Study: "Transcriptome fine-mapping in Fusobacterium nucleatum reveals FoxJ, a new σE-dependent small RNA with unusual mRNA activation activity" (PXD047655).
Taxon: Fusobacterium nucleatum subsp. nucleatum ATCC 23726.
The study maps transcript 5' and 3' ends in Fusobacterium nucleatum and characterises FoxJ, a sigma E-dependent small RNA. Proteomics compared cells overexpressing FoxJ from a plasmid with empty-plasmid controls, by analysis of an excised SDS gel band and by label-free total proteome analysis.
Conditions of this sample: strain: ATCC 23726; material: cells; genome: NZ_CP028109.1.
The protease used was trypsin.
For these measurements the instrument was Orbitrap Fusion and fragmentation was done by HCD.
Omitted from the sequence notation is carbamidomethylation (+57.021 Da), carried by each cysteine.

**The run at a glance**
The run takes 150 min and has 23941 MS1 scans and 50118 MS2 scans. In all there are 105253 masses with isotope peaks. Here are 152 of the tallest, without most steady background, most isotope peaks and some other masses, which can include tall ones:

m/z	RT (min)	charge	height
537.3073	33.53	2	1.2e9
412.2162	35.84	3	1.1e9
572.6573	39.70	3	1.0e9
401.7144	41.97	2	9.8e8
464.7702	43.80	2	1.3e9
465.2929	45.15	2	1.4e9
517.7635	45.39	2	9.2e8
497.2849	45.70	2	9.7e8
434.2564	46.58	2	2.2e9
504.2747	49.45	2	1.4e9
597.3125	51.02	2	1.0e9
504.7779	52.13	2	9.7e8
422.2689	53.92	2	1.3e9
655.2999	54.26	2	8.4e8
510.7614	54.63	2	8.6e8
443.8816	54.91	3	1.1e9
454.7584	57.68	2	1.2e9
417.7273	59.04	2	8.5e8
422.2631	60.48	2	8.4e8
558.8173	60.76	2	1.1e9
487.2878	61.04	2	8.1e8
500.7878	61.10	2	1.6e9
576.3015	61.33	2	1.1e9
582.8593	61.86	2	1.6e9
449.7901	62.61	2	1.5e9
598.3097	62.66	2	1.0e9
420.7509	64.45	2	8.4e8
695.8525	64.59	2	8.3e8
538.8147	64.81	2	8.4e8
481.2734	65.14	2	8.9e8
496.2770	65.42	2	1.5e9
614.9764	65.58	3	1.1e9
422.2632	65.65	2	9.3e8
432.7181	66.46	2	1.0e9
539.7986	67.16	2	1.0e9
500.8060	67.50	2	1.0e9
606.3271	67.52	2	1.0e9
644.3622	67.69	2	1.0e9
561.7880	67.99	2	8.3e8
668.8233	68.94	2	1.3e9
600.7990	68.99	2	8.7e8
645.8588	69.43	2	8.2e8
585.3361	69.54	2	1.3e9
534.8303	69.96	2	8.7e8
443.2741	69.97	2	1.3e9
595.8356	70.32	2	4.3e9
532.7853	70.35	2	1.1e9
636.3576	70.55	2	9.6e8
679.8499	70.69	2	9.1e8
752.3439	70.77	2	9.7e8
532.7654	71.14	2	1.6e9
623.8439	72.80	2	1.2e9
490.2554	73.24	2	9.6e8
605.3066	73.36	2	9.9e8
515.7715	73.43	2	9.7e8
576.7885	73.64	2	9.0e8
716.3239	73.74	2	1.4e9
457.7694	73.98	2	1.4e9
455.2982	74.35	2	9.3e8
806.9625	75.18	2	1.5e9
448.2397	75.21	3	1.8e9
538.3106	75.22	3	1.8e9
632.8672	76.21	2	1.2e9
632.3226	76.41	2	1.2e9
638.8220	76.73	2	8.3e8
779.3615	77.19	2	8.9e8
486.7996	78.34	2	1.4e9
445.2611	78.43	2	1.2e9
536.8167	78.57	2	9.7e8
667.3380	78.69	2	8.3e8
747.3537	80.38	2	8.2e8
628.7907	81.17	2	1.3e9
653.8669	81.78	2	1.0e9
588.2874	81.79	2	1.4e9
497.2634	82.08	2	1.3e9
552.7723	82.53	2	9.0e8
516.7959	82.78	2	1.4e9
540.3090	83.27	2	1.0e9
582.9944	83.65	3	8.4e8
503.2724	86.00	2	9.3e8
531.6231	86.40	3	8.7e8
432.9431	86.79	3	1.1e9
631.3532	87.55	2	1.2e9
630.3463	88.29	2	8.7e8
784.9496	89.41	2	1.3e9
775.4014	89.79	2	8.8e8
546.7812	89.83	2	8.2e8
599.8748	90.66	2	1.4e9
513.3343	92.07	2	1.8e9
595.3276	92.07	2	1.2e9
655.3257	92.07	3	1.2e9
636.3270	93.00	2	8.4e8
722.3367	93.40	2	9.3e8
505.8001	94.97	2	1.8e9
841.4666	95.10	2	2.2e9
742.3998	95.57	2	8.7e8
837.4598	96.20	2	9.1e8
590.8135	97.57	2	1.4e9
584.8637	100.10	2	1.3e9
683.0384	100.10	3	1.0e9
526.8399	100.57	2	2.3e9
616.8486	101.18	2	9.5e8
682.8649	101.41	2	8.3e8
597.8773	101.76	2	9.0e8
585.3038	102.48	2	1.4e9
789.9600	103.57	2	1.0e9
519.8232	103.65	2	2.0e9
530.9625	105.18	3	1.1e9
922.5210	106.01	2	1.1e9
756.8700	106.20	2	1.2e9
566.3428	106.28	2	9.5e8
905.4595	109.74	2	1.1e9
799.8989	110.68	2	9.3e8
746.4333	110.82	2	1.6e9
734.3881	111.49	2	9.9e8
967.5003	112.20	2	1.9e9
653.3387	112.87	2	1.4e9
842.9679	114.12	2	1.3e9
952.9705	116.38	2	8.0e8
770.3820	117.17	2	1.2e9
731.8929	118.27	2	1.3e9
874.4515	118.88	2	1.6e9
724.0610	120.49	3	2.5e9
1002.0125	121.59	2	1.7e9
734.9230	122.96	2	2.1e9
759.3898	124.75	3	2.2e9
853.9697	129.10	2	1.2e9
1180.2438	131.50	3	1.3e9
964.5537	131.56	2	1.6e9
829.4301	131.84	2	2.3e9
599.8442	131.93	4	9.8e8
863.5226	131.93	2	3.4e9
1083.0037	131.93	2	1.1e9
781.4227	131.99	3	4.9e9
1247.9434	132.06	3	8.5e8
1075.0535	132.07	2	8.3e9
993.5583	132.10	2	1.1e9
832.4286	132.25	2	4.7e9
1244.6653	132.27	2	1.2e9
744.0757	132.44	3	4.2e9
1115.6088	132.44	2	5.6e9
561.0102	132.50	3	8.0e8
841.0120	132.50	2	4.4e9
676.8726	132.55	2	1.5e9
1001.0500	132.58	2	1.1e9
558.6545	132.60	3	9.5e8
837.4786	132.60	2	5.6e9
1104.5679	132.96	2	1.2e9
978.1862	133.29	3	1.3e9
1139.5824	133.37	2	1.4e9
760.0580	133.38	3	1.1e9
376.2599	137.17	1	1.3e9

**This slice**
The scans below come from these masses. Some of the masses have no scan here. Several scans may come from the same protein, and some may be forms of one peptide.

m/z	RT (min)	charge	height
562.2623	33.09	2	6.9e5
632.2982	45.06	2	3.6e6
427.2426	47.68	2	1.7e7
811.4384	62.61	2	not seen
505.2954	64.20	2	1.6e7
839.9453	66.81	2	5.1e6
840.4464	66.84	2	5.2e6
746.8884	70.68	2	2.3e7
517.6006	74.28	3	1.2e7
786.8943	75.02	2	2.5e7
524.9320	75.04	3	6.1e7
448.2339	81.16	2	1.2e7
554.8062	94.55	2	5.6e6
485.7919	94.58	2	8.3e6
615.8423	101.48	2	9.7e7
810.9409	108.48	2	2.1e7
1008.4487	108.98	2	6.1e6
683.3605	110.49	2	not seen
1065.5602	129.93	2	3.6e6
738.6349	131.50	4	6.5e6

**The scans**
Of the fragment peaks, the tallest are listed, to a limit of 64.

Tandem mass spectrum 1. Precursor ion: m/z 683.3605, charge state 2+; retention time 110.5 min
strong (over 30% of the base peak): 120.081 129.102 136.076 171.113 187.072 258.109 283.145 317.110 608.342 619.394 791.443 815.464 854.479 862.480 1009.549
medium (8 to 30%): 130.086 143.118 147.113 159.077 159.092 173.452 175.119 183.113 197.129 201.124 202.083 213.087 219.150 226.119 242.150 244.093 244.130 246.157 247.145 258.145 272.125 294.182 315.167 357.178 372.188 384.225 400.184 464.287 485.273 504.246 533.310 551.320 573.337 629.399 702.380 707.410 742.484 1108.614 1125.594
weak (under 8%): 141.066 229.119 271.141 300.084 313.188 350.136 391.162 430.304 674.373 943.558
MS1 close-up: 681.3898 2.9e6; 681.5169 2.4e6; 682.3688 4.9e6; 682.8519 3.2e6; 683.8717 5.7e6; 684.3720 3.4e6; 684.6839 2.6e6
Candidates, best first:
1) DAAVFAGDFLIAR (prob. 99%)
Protein: Polyprenyl synthetase (HMPREF0397_1654, D5REL9)
Fragment ions: Imm-F (120.081), a2 (159.077), y1 (175.119), b2 (187.072), int AGD (244.093), y2 (246.157), b3 (258.109), b4 (357.178), int FAGD (391.162), b5 (504.246), y5 (619.394), y7 (791.443), y8 (862.480), y9 (1009.549), y10 (1108.614)
Apparently also in the isolation window: LGADGVFVGSGIFK, 2+, precursor 683.87. Ions: y1 (147.113), b2 (171.113), b3 (242.150), y2 (294.182), y4 (464.287), y5 (551.320), y6 (608.342), y7 (707.410), y8 (854.479), y11 (1125.594)

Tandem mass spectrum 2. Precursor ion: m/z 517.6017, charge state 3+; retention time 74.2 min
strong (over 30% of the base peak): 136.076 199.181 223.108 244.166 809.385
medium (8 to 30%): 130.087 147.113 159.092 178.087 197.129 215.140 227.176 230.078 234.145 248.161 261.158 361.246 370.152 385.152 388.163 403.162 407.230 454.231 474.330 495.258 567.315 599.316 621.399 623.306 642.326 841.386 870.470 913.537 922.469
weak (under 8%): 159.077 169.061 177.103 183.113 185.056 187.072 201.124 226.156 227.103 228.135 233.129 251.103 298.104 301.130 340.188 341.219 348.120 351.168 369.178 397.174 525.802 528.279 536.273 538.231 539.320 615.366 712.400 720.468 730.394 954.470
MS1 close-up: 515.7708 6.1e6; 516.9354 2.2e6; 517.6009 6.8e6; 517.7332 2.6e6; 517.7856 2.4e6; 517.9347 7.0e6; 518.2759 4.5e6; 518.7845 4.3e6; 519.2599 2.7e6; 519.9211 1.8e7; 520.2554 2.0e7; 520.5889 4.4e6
Candidates, best first:
1) SYSYHPEINLISK (prob. 90%)
Protein: Glycerophosphodiester phosphodiesterase family protein (glpQ2, D5RDJ7)
Fragment ions: y1-NH3 (130.087), Imm-Y (136.076), y1 (147.113), a2 (223.108), y2 (234.145), b2 (251.103), int PEI (340.188), int INL (341.219), int SYH-H2O (370.152), int SYH (388.163), int PEIN (454.231), y9 2+ (525.802), int PEINL (567.315), y8 (913.537)

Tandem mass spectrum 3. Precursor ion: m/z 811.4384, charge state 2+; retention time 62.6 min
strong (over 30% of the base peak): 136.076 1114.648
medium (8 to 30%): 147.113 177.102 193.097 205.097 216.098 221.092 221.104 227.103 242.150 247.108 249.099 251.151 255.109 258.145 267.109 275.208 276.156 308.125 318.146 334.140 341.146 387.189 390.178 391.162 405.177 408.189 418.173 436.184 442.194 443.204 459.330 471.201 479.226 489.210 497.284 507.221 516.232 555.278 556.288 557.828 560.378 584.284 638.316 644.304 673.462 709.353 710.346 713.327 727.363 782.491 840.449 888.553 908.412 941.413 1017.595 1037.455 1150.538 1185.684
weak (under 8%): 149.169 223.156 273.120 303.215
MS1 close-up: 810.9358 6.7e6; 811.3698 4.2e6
Candidates, best first:
1) GASGYAPENTLTAIKK at M+1 (prob. 99%)
Protein: Glycerophosphodiester phosphodiesterase family protein (glpQ2, D5RDJ7)
Fragment ions: Imm-Y (136.076), y1 (147.113), b3 (216.098), b4-H2O (255.109), b4 (273.120), y2 (275.208), int SGY (308.125), int PEN (341.146), a5 (408.189), b5-H2O (418.173), b5 (436.184), int PENT (442.194), y4 (459.330), a6 (479.226), b6-H2O (489.210), b6 (507.221), int PENTL (555.278), y10 2+ (557.828), y5 (560.378), y6 (673.462), y8 (888.553), y9 (1017.595), y10 (1114.648), y11 (1185.684)

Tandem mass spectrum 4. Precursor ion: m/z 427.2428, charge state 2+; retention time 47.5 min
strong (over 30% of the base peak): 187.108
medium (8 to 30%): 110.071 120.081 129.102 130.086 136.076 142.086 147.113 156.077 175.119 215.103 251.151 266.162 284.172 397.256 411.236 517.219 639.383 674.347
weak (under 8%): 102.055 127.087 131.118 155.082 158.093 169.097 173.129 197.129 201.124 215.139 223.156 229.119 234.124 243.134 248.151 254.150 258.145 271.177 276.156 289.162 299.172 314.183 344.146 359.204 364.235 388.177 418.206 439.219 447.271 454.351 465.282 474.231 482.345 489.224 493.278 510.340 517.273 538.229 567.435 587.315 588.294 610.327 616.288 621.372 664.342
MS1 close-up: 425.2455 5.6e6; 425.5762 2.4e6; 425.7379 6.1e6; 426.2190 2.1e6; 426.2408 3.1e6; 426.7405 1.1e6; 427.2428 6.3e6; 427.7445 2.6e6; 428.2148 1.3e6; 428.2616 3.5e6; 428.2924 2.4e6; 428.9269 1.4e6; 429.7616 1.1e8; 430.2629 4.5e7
Candidates, best first:
1) DVEILHK (prob. 99%)
Protein: Glycerophosphodiester phosphodiesterase family protein (glpQ2, D5RDJ7)
Fragment ions: Imm-E (102.055), Imm-H (110.071), y1-H2O (129.102), y1-NH3 (130.086), y1 (147.113), a2 (187.108), b2 (215.103), y2-H2O (266.162), y2 (284.172), b3 (344.146), int ILH (364.235), y3 (397.256), b4-H2O (439.219), int EILH (493.278), y4 (510.340), y5-H2O (621.372), y5 (639.383)

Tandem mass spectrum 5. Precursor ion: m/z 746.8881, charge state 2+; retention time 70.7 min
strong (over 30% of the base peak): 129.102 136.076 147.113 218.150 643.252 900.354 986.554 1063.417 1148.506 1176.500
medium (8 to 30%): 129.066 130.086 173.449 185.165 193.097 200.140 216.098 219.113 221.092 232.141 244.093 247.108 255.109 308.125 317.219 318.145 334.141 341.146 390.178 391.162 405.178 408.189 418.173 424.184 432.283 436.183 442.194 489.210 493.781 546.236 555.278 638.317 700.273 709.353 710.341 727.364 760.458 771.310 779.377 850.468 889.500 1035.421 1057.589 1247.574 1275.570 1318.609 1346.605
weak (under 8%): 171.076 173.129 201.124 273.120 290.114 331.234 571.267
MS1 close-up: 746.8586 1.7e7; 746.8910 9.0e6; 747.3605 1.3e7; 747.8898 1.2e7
Candidates, best first:
1) GASGYAPENTLTAIK (prob. 85%)
2) GASGYAPENTLTIAK (prob. 15%)
The order of two neighbouring residues is in doubt.
Protein: Glycerophosphodiester phosphodiesterase family protein (glpQ2, D5RDJ7)
Fragment ions for the leading candidate: b2 (129.066), y1-H2O (129.102), y1-NH3 (130.086), Imm-Y (136.076), y1 (147.113), b3 (216.098), b4-H2O (255.109), b4 (273.120), int SGY-H2O (290.114), int SGY (308.125), y3 (331.234), int PEN (341.146), a5 (408.189), b5-H2O (418.173), y4 (432.283), b5 (436.183), int PENT (442.194), b6-H2O (489.210), y9 2+ (493.781), int PENTL (555.278), y7 (760.458), y8 (889.500), y9 (986.554), y10 (1057.589)

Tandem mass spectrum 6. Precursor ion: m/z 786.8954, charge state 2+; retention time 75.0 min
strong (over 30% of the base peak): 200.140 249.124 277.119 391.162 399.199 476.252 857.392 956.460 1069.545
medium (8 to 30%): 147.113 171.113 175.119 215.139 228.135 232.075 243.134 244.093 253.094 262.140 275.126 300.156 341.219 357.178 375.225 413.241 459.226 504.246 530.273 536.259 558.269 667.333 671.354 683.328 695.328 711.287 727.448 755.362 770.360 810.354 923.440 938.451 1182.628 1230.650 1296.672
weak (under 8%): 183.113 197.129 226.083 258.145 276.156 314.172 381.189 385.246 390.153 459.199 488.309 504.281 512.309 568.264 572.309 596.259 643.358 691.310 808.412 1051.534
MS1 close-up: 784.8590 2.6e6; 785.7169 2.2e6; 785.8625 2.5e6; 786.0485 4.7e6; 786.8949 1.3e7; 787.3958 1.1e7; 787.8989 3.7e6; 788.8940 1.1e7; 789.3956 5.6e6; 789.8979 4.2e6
Candidates, best first:
1) FENIIVSSFHHDK (prob. 99%)
Protein: Glycerophosphodiester phosphodiesterase family protein (glpQ2, D5RDJ7)
Fragment ions: y1 (147.113), int NI-CO (200.140), int EN-H2O (226.083), int NI (228.135), int EN (244.093), a2 (249.124), int HD (253.094), y2 (262.140), int HH (275.126), b2 (277.119), int NII (341.219), int ENI (357.178), y3-H2O (381.189), int HHD (390.153), b3 (391.162), y3 (399.199), int SSFH (459.199), a4 (476.252), b4 (504.246), y4 (536.259), y5 (683.328), y6 (770.360), y7 (857.392), y8-H2O (938.451), y8 (956.460), y9-H2O (1051.534), y9 (1069.545), y10 (1182.628), y11 (1296.672)

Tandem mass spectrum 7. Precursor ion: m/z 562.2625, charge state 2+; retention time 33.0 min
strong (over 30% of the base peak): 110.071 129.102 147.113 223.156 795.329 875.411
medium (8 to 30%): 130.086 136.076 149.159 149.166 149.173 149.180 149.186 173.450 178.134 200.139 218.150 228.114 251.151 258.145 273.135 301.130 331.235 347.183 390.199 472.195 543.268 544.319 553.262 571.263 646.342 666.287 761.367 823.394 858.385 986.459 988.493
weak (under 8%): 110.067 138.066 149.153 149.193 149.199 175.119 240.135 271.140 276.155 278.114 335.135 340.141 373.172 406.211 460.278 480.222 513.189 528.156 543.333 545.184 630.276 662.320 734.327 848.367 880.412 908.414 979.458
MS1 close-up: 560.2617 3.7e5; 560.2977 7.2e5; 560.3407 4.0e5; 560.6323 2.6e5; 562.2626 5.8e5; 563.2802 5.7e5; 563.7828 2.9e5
Candidates, best first:
1) HYGNVYNEK (prob. 99%)
Protein: 4-diphosphocytidyl-2-C-methyl-D-erythritol kinase (ispE, Q8R6C8)
Fragment ions: Imm-H (110.071), y1-H2O (129.102), y1-NH3 (130.086), Imm-Y (136.076), y1 (147.113), y2-H2O (258.145), int GNV (271.140), a2 (273.135), y2 (276.155), int YN (278.114), b2 (301.130), int YGN (335.135), b3-H2O (340.141), y3-NH3 (373.172), y3 (390.199), b4 (472.195), a5 (543.268), y4 (553.262), b5 (571.263), b6 (734.327), y7 (823.394), b7 (848.367), y8 (986.459)

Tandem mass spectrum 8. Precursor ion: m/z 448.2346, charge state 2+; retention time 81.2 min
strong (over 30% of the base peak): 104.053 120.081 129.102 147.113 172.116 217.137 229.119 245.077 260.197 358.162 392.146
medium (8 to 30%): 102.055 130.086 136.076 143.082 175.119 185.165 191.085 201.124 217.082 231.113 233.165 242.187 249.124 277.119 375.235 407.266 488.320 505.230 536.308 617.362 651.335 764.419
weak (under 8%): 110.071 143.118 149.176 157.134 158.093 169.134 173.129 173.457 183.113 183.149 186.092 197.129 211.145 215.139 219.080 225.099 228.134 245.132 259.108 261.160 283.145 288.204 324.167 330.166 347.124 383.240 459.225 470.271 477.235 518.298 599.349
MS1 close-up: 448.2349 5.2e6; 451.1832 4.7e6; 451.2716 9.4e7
Candidates, best first:
1) MLDEFLK (prob. 99%)
Protein: ATPase (HMPREF0397_0454, D5RB69)
Fragment ions: Imm-E (102.055), Imm-M (104.053), Imm-F (120.081), y1-H2O (129.102), y1-NH3 (130.086), y1 (147.113), a2 (217.137), y2-H2O (242.187), b2 (245.132), y2 (260.197), int LDE (358.162), int DEF (392.146), y3 (407.266), int LDEF (505.230), y4-H2O (518.298), y4 (536.308), y5 (651.335), y6 (764.419)

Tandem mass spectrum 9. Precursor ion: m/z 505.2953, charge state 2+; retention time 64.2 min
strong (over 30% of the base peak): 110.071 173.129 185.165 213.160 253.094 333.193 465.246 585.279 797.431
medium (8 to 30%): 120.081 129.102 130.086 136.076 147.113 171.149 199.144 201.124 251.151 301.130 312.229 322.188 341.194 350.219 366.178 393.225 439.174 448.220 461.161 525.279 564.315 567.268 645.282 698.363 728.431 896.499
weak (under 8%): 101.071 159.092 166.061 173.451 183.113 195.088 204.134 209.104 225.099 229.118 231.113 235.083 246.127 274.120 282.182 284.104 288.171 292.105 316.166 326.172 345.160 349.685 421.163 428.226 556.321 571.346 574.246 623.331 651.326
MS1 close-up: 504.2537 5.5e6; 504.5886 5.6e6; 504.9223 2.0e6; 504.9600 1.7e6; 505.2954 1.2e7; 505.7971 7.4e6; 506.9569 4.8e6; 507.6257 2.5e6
Candidates, best first:
1) IVVIHDWK (prob. 99%)
Protein: Glycerophosphodiester phosphodiesterase family protein (glpQ2, D5RDJ7)
Fragment ions: Imm-H (110.071), y1-H2O (129.102), y1-NH3 (130.086), y1 (147.113), Imm-W (159.092), int VV-CO (171.149), a2 (185.165), int VV (199.144), b2 (213.160), int HD-CO (225.099), int IH (251.151), int HD (253.094), b3 (312.229), y2-NH3 (316.166), y2 (333.193), y5 2+ (349.685), int VIH (350.219), int IHD (366.178), int HDW (439.174), y3 (448.220), int VIHD (465.246), y4-H2O (567.268), y4 (585.279), y5 (698.363), y6 (797.431), y7 (896.499)
Apparently also in the isolation window: YHCLAIDLPSHGK, 3+, precursor 504.25. Ions: y2 (204.134), b2 (301.130), y3 (341.194), y4 (428.226), b3 (461.161), y5 (525.279), b4 (574.246), b5 (645.282)

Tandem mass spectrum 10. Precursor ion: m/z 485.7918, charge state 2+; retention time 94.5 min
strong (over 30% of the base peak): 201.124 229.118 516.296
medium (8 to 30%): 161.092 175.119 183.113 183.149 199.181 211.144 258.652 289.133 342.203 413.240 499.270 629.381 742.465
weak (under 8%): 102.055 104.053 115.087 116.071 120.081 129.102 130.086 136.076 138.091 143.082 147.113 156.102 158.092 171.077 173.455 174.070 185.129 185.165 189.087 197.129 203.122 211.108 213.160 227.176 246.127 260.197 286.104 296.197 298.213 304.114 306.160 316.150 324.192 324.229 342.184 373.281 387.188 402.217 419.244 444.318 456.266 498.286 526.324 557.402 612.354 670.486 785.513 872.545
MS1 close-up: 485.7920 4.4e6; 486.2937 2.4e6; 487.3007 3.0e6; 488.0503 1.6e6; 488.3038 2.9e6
Candidates, best first:
1) EVLLPIMR (prob. 99%)
Protein: Polyprenyl synthetase (HMPREF0397_1654, D5REL9)
Fragment ions: a1 (102.055), Imm-M (104.053), y1-NH3 (158.092), y1 (175.119), int LP-CO (183.149), int VL-CO (185.165), int LL-CO (199.181), a2 (201.124), b2-H2O (211.108), int LP (211.144), int VL (213.160), int LL (227.176), b2 (229.118), y4 2+ (258.652), y2-NH3 (289.133), y2 (306.160), b3-H2O (324.192), int LLP (324.229), int PIM (342.184), b3 (342.203), y3-NH3 (402.217), y3 (419.244), y4-H2O (498.286), y4-NH3 (499.270), y4 (516.296), y5-NH3 (612.354), y5 (629.381), y6 (742.465)

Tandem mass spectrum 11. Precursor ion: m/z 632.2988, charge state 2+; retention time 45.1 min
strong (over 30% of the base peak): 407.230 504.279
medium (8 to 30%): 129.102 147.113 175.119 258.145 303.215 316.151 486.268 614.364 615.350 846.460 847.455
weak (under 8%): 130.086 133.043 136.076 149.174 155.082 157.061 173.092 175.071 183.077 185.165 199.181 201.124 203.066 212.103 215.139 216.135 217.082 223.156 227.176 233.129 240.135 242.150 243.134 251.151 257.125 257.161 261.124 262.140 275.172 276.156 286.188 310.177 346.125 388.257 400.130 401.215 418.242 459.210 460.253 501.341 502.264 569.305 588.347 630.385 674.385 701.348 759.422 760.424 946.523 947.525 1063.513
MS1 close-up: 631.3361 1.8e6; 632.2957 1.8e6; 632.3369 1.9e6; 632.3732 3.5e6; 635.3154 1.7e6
Candidates, best first:
1) EAGCSEEIIQK (prob. 99%)
Protein: Polyprenyl synthetase (HMPREF0397_1654, D5REL9)
Fragment ions: y1-H2O (129.102), y1-NH3 (130.086), Imm-C(cam) (133.043), y1 (147.113), a2 (173.092), b2-H2O (183.077), y2-H2O (257.161), y2-NH3 (258.145), y2 (275.172), y3 (388.257), b4-H2O (400.130), y4 (501.341), y5 (630.385), y6 (759.422), y7 (846.460), y9 (1063.513)

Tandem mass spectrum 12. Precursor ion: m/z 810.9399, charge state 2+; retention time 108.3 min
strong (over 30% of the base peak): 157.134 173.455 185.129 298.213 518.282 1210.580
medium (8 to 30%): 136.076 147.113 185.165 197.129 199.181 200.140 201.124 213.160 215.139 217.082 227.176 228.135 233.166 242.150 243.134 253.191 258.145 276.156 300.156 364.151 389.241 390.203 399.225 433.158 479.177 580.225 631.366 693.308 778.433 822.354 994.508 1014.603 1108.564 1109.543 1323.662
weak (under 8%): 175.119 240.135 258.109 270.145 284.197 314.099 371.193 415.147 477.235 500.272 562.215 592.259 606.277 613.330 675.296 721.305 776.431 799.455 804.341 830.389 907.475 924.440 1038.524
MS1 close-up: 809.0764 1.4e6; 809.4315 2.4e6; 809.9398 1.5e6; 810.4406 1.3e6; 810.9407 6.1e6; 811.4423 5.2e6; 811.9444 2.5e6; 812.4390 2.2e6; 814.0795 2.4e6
Candidates, best first:
1) LALLTDSEFIEIEK (prob. 99%)
Protein: Glycerophosphodiester phosphodiesterase family protein (glpQ2, D5RDJ7)
Fragment ions: y1 (147.113), a2 (157.134), b2 (185.129), int LT-H2O (197.129), int LL-CO (199.181), int LT (215.139), int TD (217.082), int LL (227.176), int IE (243.134), y2-H2O (258.145), y2 (276.156), b3 (298.213), int SEF (364.151), y3 (389.241), int EFI (390.203), int TDSE (433.158), int SEFI (477.235), int DSEF (479.177), y4-H2O (500.272), y4 (518.282), y5 (631.366), y6 (778.433), y7 (907.475), y8 (994.508), y9 (1109.543), y10 (1210.580), y11 (1323.662)

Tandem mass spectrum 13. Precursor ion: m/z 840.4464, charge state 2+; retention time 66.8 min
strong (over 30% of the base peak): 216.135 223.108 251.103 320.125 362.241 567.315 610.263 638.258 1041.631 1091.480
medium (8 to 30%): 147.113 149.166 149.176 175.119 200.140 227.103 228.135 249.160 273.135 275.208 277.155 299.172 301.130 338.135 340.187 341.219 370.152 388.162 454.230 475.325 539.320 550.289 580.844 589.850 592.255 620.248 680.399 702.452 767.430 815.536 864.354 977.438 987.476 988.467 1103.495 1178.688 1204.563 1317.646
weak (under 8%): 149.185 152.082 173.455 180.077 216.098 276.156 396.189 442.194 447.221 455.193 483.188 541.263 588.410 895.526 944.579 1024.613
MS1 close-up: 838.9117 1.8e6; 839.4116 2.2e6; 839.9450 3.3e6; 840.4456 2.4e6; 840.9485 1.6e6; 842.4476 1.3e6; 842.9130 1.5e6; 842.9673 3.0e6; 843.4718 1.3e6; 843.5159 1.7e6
Candidates, best first:
1) SYSYHPEINLISKK at M+1 (prob. 99%)
Protein: Glycerophosphodiester phosphodiesterase family protein (glpQ2, D5RDJ7)
Fragment ions: y1 (147.113), int IN-CO (200.140), int SK (216.135), a2 (223.108), int PE (227.103), int IN (228.135), b2 (251.103), int YH-CO (273.135), y2 (275.208), int YH (301.130), b3-H2O (320.125), b3 (338.135), int PEI (340.187), int INL (341.219), y3 (362.241), int SYH-H2O (370.152), int SYH (388.162), int PEIN (454.230), y4 (475.325), b4-H2O (483.188), int PEINL (567.315), y10-H2O 2+ (580.844), y5 (588.410), y10 2+ (589.850), a5 (610.263), b5-H2O (620.248), b5 (638.258), int PEINLI (680.399), y6 (702.452), y7 (815.536), b7 (864.354), y8 (944.579), b8 (977.438), y9-NH3 (1024.613), y9 (1041.631), b9 (1091.480), y10 (1178.688), b10 (1204.563), b11 (1317.646)

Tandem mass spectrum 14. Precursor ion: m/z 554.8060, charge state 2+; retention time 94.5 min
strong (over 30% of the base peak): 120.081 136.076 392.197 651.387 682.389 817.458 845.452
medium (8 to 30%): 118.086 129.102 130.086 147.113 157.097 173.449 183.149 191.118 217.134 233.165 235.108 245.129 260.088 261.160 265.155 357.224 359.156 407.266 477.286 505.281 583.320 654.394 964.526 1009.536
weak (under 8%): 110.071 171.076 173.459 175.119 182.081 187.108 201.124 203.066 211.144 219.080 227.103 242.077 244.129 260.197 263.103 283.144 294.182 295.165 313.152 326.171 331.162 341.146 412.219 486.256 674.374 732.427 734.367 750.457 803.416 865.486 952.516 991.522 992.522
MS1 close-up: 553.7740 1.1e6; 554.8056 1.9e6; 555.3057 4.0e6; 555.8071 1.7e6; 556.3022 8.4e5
Candidates, best first:
1) VGSDVPFFIK (prob. 99%)
Protein: 4-diphosphocytidyl-2-C-methyl-D-erythritol kinase (ispE, Q8R6C8)
Fragment ions: Imm-F (120.081), a2 (129.102), y1-NH3 (130.086), y1 (147.113), b2 (157.097), int GSD-H2O (242.077), b3 (244.129), int GSD (260.088), y2 (260.197), a4 (331.162), b4-H2O (341.146), b4 (359.156), int PFF (392.197), y3 (407.266), int PFFI (505.281), y5 (651.387), y6 (750.457), y7 (865.486), y8 (952.516), y9-H2O (991.522), y9 (1009.536)

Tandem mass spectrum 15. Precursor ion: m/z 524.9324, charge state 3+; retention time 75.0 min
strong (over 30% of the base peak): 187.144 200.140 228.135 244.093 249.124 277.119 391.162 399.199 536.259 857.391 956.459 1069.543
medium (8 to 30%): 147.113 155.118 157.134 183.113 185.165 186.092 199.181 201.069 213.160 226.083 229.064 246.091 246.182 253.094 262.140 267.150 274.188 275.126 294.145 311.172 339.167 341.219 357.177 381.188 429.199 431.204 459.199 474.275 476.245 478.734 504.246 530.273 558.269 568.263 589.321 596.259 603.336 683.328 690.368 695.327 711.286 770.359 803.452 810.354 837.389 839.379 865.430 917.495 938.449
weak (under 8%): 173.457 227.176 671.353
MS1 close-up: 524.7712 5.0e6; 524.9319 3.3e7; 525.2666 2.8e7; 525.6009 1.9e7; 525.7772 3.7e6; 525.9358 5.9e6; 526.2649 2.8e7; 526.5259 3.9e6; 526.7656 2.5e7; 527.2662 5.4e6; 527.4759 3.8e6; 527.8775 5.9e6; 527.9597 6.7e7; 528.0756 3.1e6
The same neutral mass as scan 6, at another charge and at about the same time. The peaks in common include that scan's y2, y3, y4, y5, y6, y7, y8 and y9.
Candidates, best first:
1) FENIIVSSFHHDK (prob. 99%)
Protein: Glycerophosphodiester phosphodiesterase family protein (glpQ2, D5RDJ7)
Fragment ions: y1 (147.113), int IV-CO (185.165), int II-CO (199.181), int NI-CO (200.140), int IV (213.160), int EN-H2O (226.083), int II (227.176), int NI (228.135), int EN (244.093), a2 (249.124), int HD (253.094), y2 (262.140), int HH (275.126), b2 (277.119), int ENI-H2O (339.167), int NII (341.219), int ENI (357.177), y3-H2O (381.188), b3 (391.162), y3 (399.199), y7 2+ (429.199), int SSFH (459.199), y8 2+ (478.734), b4 (504.246), y4 (536.259), y5 (683.328), y6 (770.359), y7-H2O (839.379), y7 (857.391), y8-H2O (938.449), y8 (956.459), y9 (1069.543)
Apparently also in the isolation window: MNLSLEDVK, 2+, precursor 524.77. Ions: b2 (246.091), y2 (246.182), y5 (603.336), y6 (690.368), y7 (803.452), y8 (917.495)

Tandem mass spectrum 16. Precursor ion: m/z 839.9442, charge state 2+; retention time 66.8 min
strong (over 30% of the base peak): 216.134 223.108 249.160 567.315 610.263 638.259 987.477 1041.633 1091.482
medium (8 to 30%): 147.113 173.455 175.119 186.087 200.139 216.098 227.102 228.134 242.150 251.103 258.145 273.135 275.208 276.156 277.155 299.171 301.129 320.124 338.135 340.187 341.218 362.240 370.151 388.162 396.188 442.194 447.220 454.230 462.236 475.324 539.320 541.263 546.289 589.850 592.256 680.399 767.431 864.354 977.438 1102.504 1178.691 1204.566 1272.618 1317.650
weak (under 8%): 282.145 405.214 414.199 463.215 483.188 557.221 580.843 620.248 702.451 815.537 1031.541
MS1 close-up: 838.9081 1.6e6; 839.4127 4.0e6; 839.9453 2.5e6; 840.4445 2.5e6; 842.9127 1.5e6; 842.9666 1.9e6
Against scan 2, this peptide measures about 128.09 Da heavier. Shared peaks include scan 2's b2 and y1. Moved by the same mass, divided by the ion's charge: scan 2's y2 to 362.240 (y3 here), y8 to 1041.633 (y9 here), y9 2+ to 589.850 (y10 2+ here).
Candidates, best first:
1) SYSYHPEINLISKK (prob. 99%)
Protein: Glycerophosphodiester phosphodiesterase family protein (glpQ2, D5RDJ7)
Fragment ions: y1 (147.113), int IN-CO (200.139), int SK (216.134), a2 (223.108), int PE (227.102), int IN (228.134), b2 (251.103), int YH-CO (273.135), y2 (275.208), int YH (301.129), b3-H2O (320.124), b3 (338.135), int PEI (340.187), int INL (341.218), y3 (362.240), int SYH-H2O (370.151), int SYH (388.162), int PEIN (454.230), y4 (475.324), b4-H2O (483.188), int PEINL (567.315), y10-H2O 2+ (580.843), y10 2+ (589.850), a5 (610.263), b5-H2O (620.248), b5 (638.259), int PEINLI (680.399), y6 (702.451), y7 (815.537), b7 (864.354), b8 (977.438), y9 (1041.633), b9 (1091.482), y10 (1178.691), b10 (1204.566), b11 (1317.650)

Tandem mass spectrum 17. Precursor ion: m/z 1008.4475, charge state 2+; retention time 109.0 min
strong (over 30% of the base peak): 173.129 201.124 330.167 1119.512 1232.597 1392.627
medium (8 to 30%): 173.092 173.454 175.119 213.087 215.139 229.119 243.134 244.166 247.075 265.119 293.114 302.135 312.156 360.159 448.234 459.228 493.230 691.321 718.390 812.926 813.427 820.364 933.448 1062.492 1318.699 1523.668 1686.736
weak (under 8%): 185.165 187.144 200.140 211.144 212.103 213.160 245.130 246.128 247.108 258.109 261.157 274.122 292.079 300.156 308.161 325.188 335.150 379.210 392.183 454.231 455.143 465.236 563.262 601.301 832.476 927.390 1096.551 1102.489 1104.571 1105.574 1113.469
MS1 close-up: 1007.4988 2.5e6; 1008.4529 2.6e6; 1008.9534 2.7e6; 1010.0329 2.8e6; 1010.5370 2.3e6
Candidates, best first:
1) TVEYMCIGEIEQDLCR (prob. 99%)
Protein: Polyprenyl synthetase (HMPREF0397_1654, D5REL9)
Fragment ions: a2 (173.129), y1 (175.119), b2 (201.124), int EI-CO (215.139), int VE (229.119), int EI (243.134), int CI-CO (246.128), int EQ (258.109), int EY-CO (265.119), int CI (274.122), int MC (292.079), int EY (293.114), int IGE (300.156), b3-H2O (312.156), b3 (330.167), y2 (335.150), int VEY (392.183), y3 (448.234), int YMC (455.143), a4 (465.236), b4 (493.230), y4 (563.262), y5 (691.321), y6 (820.364), y7 (933.448), y8 (1062.492), y9-NH3 (1102.489), y9 (1119.512), y10 (1232.597), y11 (1392.627), y12 (1523.668), y13 (1686.736)

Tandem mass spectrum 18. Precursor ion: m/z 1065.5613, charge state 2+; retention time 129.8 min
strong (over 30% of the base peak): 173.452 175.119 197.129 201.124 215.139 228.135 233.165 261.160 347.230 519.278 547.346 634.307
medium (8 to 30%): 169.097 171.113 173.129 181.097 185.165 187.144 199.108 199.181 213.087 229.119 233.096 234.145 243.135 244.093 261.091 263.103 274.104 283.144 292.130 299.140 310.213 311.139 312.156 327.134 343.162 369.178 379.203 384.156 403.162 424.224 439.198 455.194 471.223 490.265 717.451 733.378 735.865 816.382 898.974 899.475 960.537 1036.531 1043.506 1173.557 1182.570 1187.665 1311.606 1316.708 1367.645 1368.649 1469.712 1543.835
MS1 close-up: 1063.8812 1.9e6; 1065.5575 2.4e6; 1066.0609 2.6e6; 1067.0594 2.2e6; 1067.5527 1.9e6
Candidates, best first:
1) IFYYGAVENLNEAVSILSK (prob. 99%)
Protein: Polyprenyl synthetase (HMPREF0397_1654, D5REL9)
Fragment ions: int GAV (228.135), a2 (233.165), y2 (234.145), b2 (261.160), int YGA (292.130), int VEN (343.162), y3 (347.230), int YYG (384.156), b3 (424.224), int YYGA (455.194), int ENLN (471.223), y5 (547.346), y7 (717.451), y9 (960.537), y11 (1187.665), y12 (1316.708), y15 (1543.835)

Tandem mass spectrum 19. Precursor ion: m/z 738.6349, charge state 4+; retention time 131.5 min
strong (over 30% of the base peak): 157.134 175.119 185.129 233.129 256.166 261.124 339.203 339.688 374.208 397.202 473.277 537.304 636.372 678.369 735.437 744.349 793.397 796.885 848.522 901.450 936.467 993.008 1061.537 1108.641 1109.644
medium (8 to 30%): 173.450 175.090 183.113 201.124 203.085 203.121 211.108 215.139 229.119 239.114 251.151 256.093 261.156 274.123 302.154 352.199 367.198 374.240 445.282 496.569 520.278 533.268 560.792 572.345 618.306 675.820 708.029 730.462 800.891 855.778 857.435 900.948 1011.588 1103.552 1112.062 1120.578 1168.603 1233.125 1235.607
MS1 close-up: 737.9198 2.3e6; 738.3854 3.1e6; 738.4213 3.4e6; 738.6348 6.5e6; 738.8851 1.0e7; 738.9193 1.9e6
Candidates, best first:
1) LAAMVELTHLASLIHDDIVDDSPYRR at M+1 (prob. 99%)
Protein: Polyprenyl synthetase (HMPREF0397_1654, D5REL9)
Fragment ions: a2 (157.134), int AM-CO (175.090), y1 (175.119), int SL-H2O (183.113), b2 (185.129), int SL (201.124), int AM (203.085), int VE-H2O (211.108), int LT (215.139), int VE (229.119), int PY-CO (233.129), int TH (239.114), int HL (251.151), b3 (256.166), int PY (261.124), int AAM (274.123), int AMV (302.154), y5 2+ (339.688), int LTH (352.199), y6 2+ (397.202), y12 3+ (496.569), y9 2+ (560.792), y10 2+ (618.306), y11 2+ (675.820), y5 (678.369), y18 3+ (708.029), y12 2+ (744.349), y6 (793.397), y13 2+ (800.891), y14 2+ (857.435), y15 2+ (900.948), y15 2+ iso1 (901.450), y16 2+ (936.467), y17 2+ (993.008), y18 2+ (1061.537), y9-NH3 (1103.552), y19 2+ (1112.062), y9 (1120.578), y20 2+ (1168.603), y21 2+ (1233.125), y10 (1235.607)

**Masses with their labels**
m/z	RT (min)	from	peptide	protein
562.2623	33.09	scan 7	HYGNVYNEK	ispE
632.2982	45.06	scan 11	EAGCSEEIIQK	Polyprenyl synthetase (D5REL9)
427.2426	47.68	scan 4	DVEILHK	glpQ2
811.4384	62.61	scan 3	GASGYAPENTLTAIKK at M+1	glpQ2
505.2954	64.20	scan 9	IVVIHDWK	glpQ2
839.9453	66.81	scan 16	SYSYHPEINLISKK	glpQ2
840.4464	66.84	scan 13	SYSYHPEINLISKK at M+1	glpQ2
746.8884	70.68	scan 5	GASGYAPENTLTAIK	glpQ2
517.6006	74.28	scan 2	SYSYHPEINLISK	glpQ2
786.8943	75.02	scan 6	FENIIVSSFHHDK	glpQ2
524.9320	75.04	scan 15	FENIIVSSFHHDK	glpQ2
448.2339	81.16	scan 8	MLDEFLK	ATPase (D5RB69)
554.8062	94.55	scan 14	VGSDVPFFIK	ispE
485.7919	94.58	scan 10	EVLLPIMR	Polyprenyl synthetase (D5REL9)
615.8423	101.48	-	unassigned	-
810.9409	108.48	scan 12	LALLTDSEFIEIEK	glpQ2
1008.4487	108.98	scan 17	TVEYMCIGEIEQDLCR	Polyprenyl synthetase (D5REL9)
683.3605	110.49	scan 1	DAAVFAGDFLIAR	Polyprenyl synthetase (D5REL9)
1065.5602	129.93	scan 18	IFYYGAVENLNEAVSILSK	Polyprenyl synthetase (D5REL9)
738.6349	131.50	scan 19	LAAMVELTHLASLIHDDIVDDSPYRR at M+1	Polyprenyl synthetase (D5REL9)

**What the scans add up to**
- Scans 1, 10, 11, 17, 18 and 19: 6 peptides of Polyprenyl synthetase (HMPREF0397_1654, D5REL9). These scans cover residues 70-95, 107-154, 186-196 and 252-259 of its 326 residues.
- Scans 2, 3, 4, 5, 6, 9, 12, 13, 15 and 16: 8 peptides of Glycerophosphodiester phosphodiesterase family protein (glpQ2, D5RDJ7). These scans cover residues 11-26, 47-54, 136-148, 161-174 and 183-203 of its 243 residues.
- Scans 7 and 14: 2 peptides of 4-diphosphocytidyl-2-C-methyl-D-erythritol kinase (ispE, Q8R6C8). These scans cover residues 123-131 and 140-149 of its 294 residues.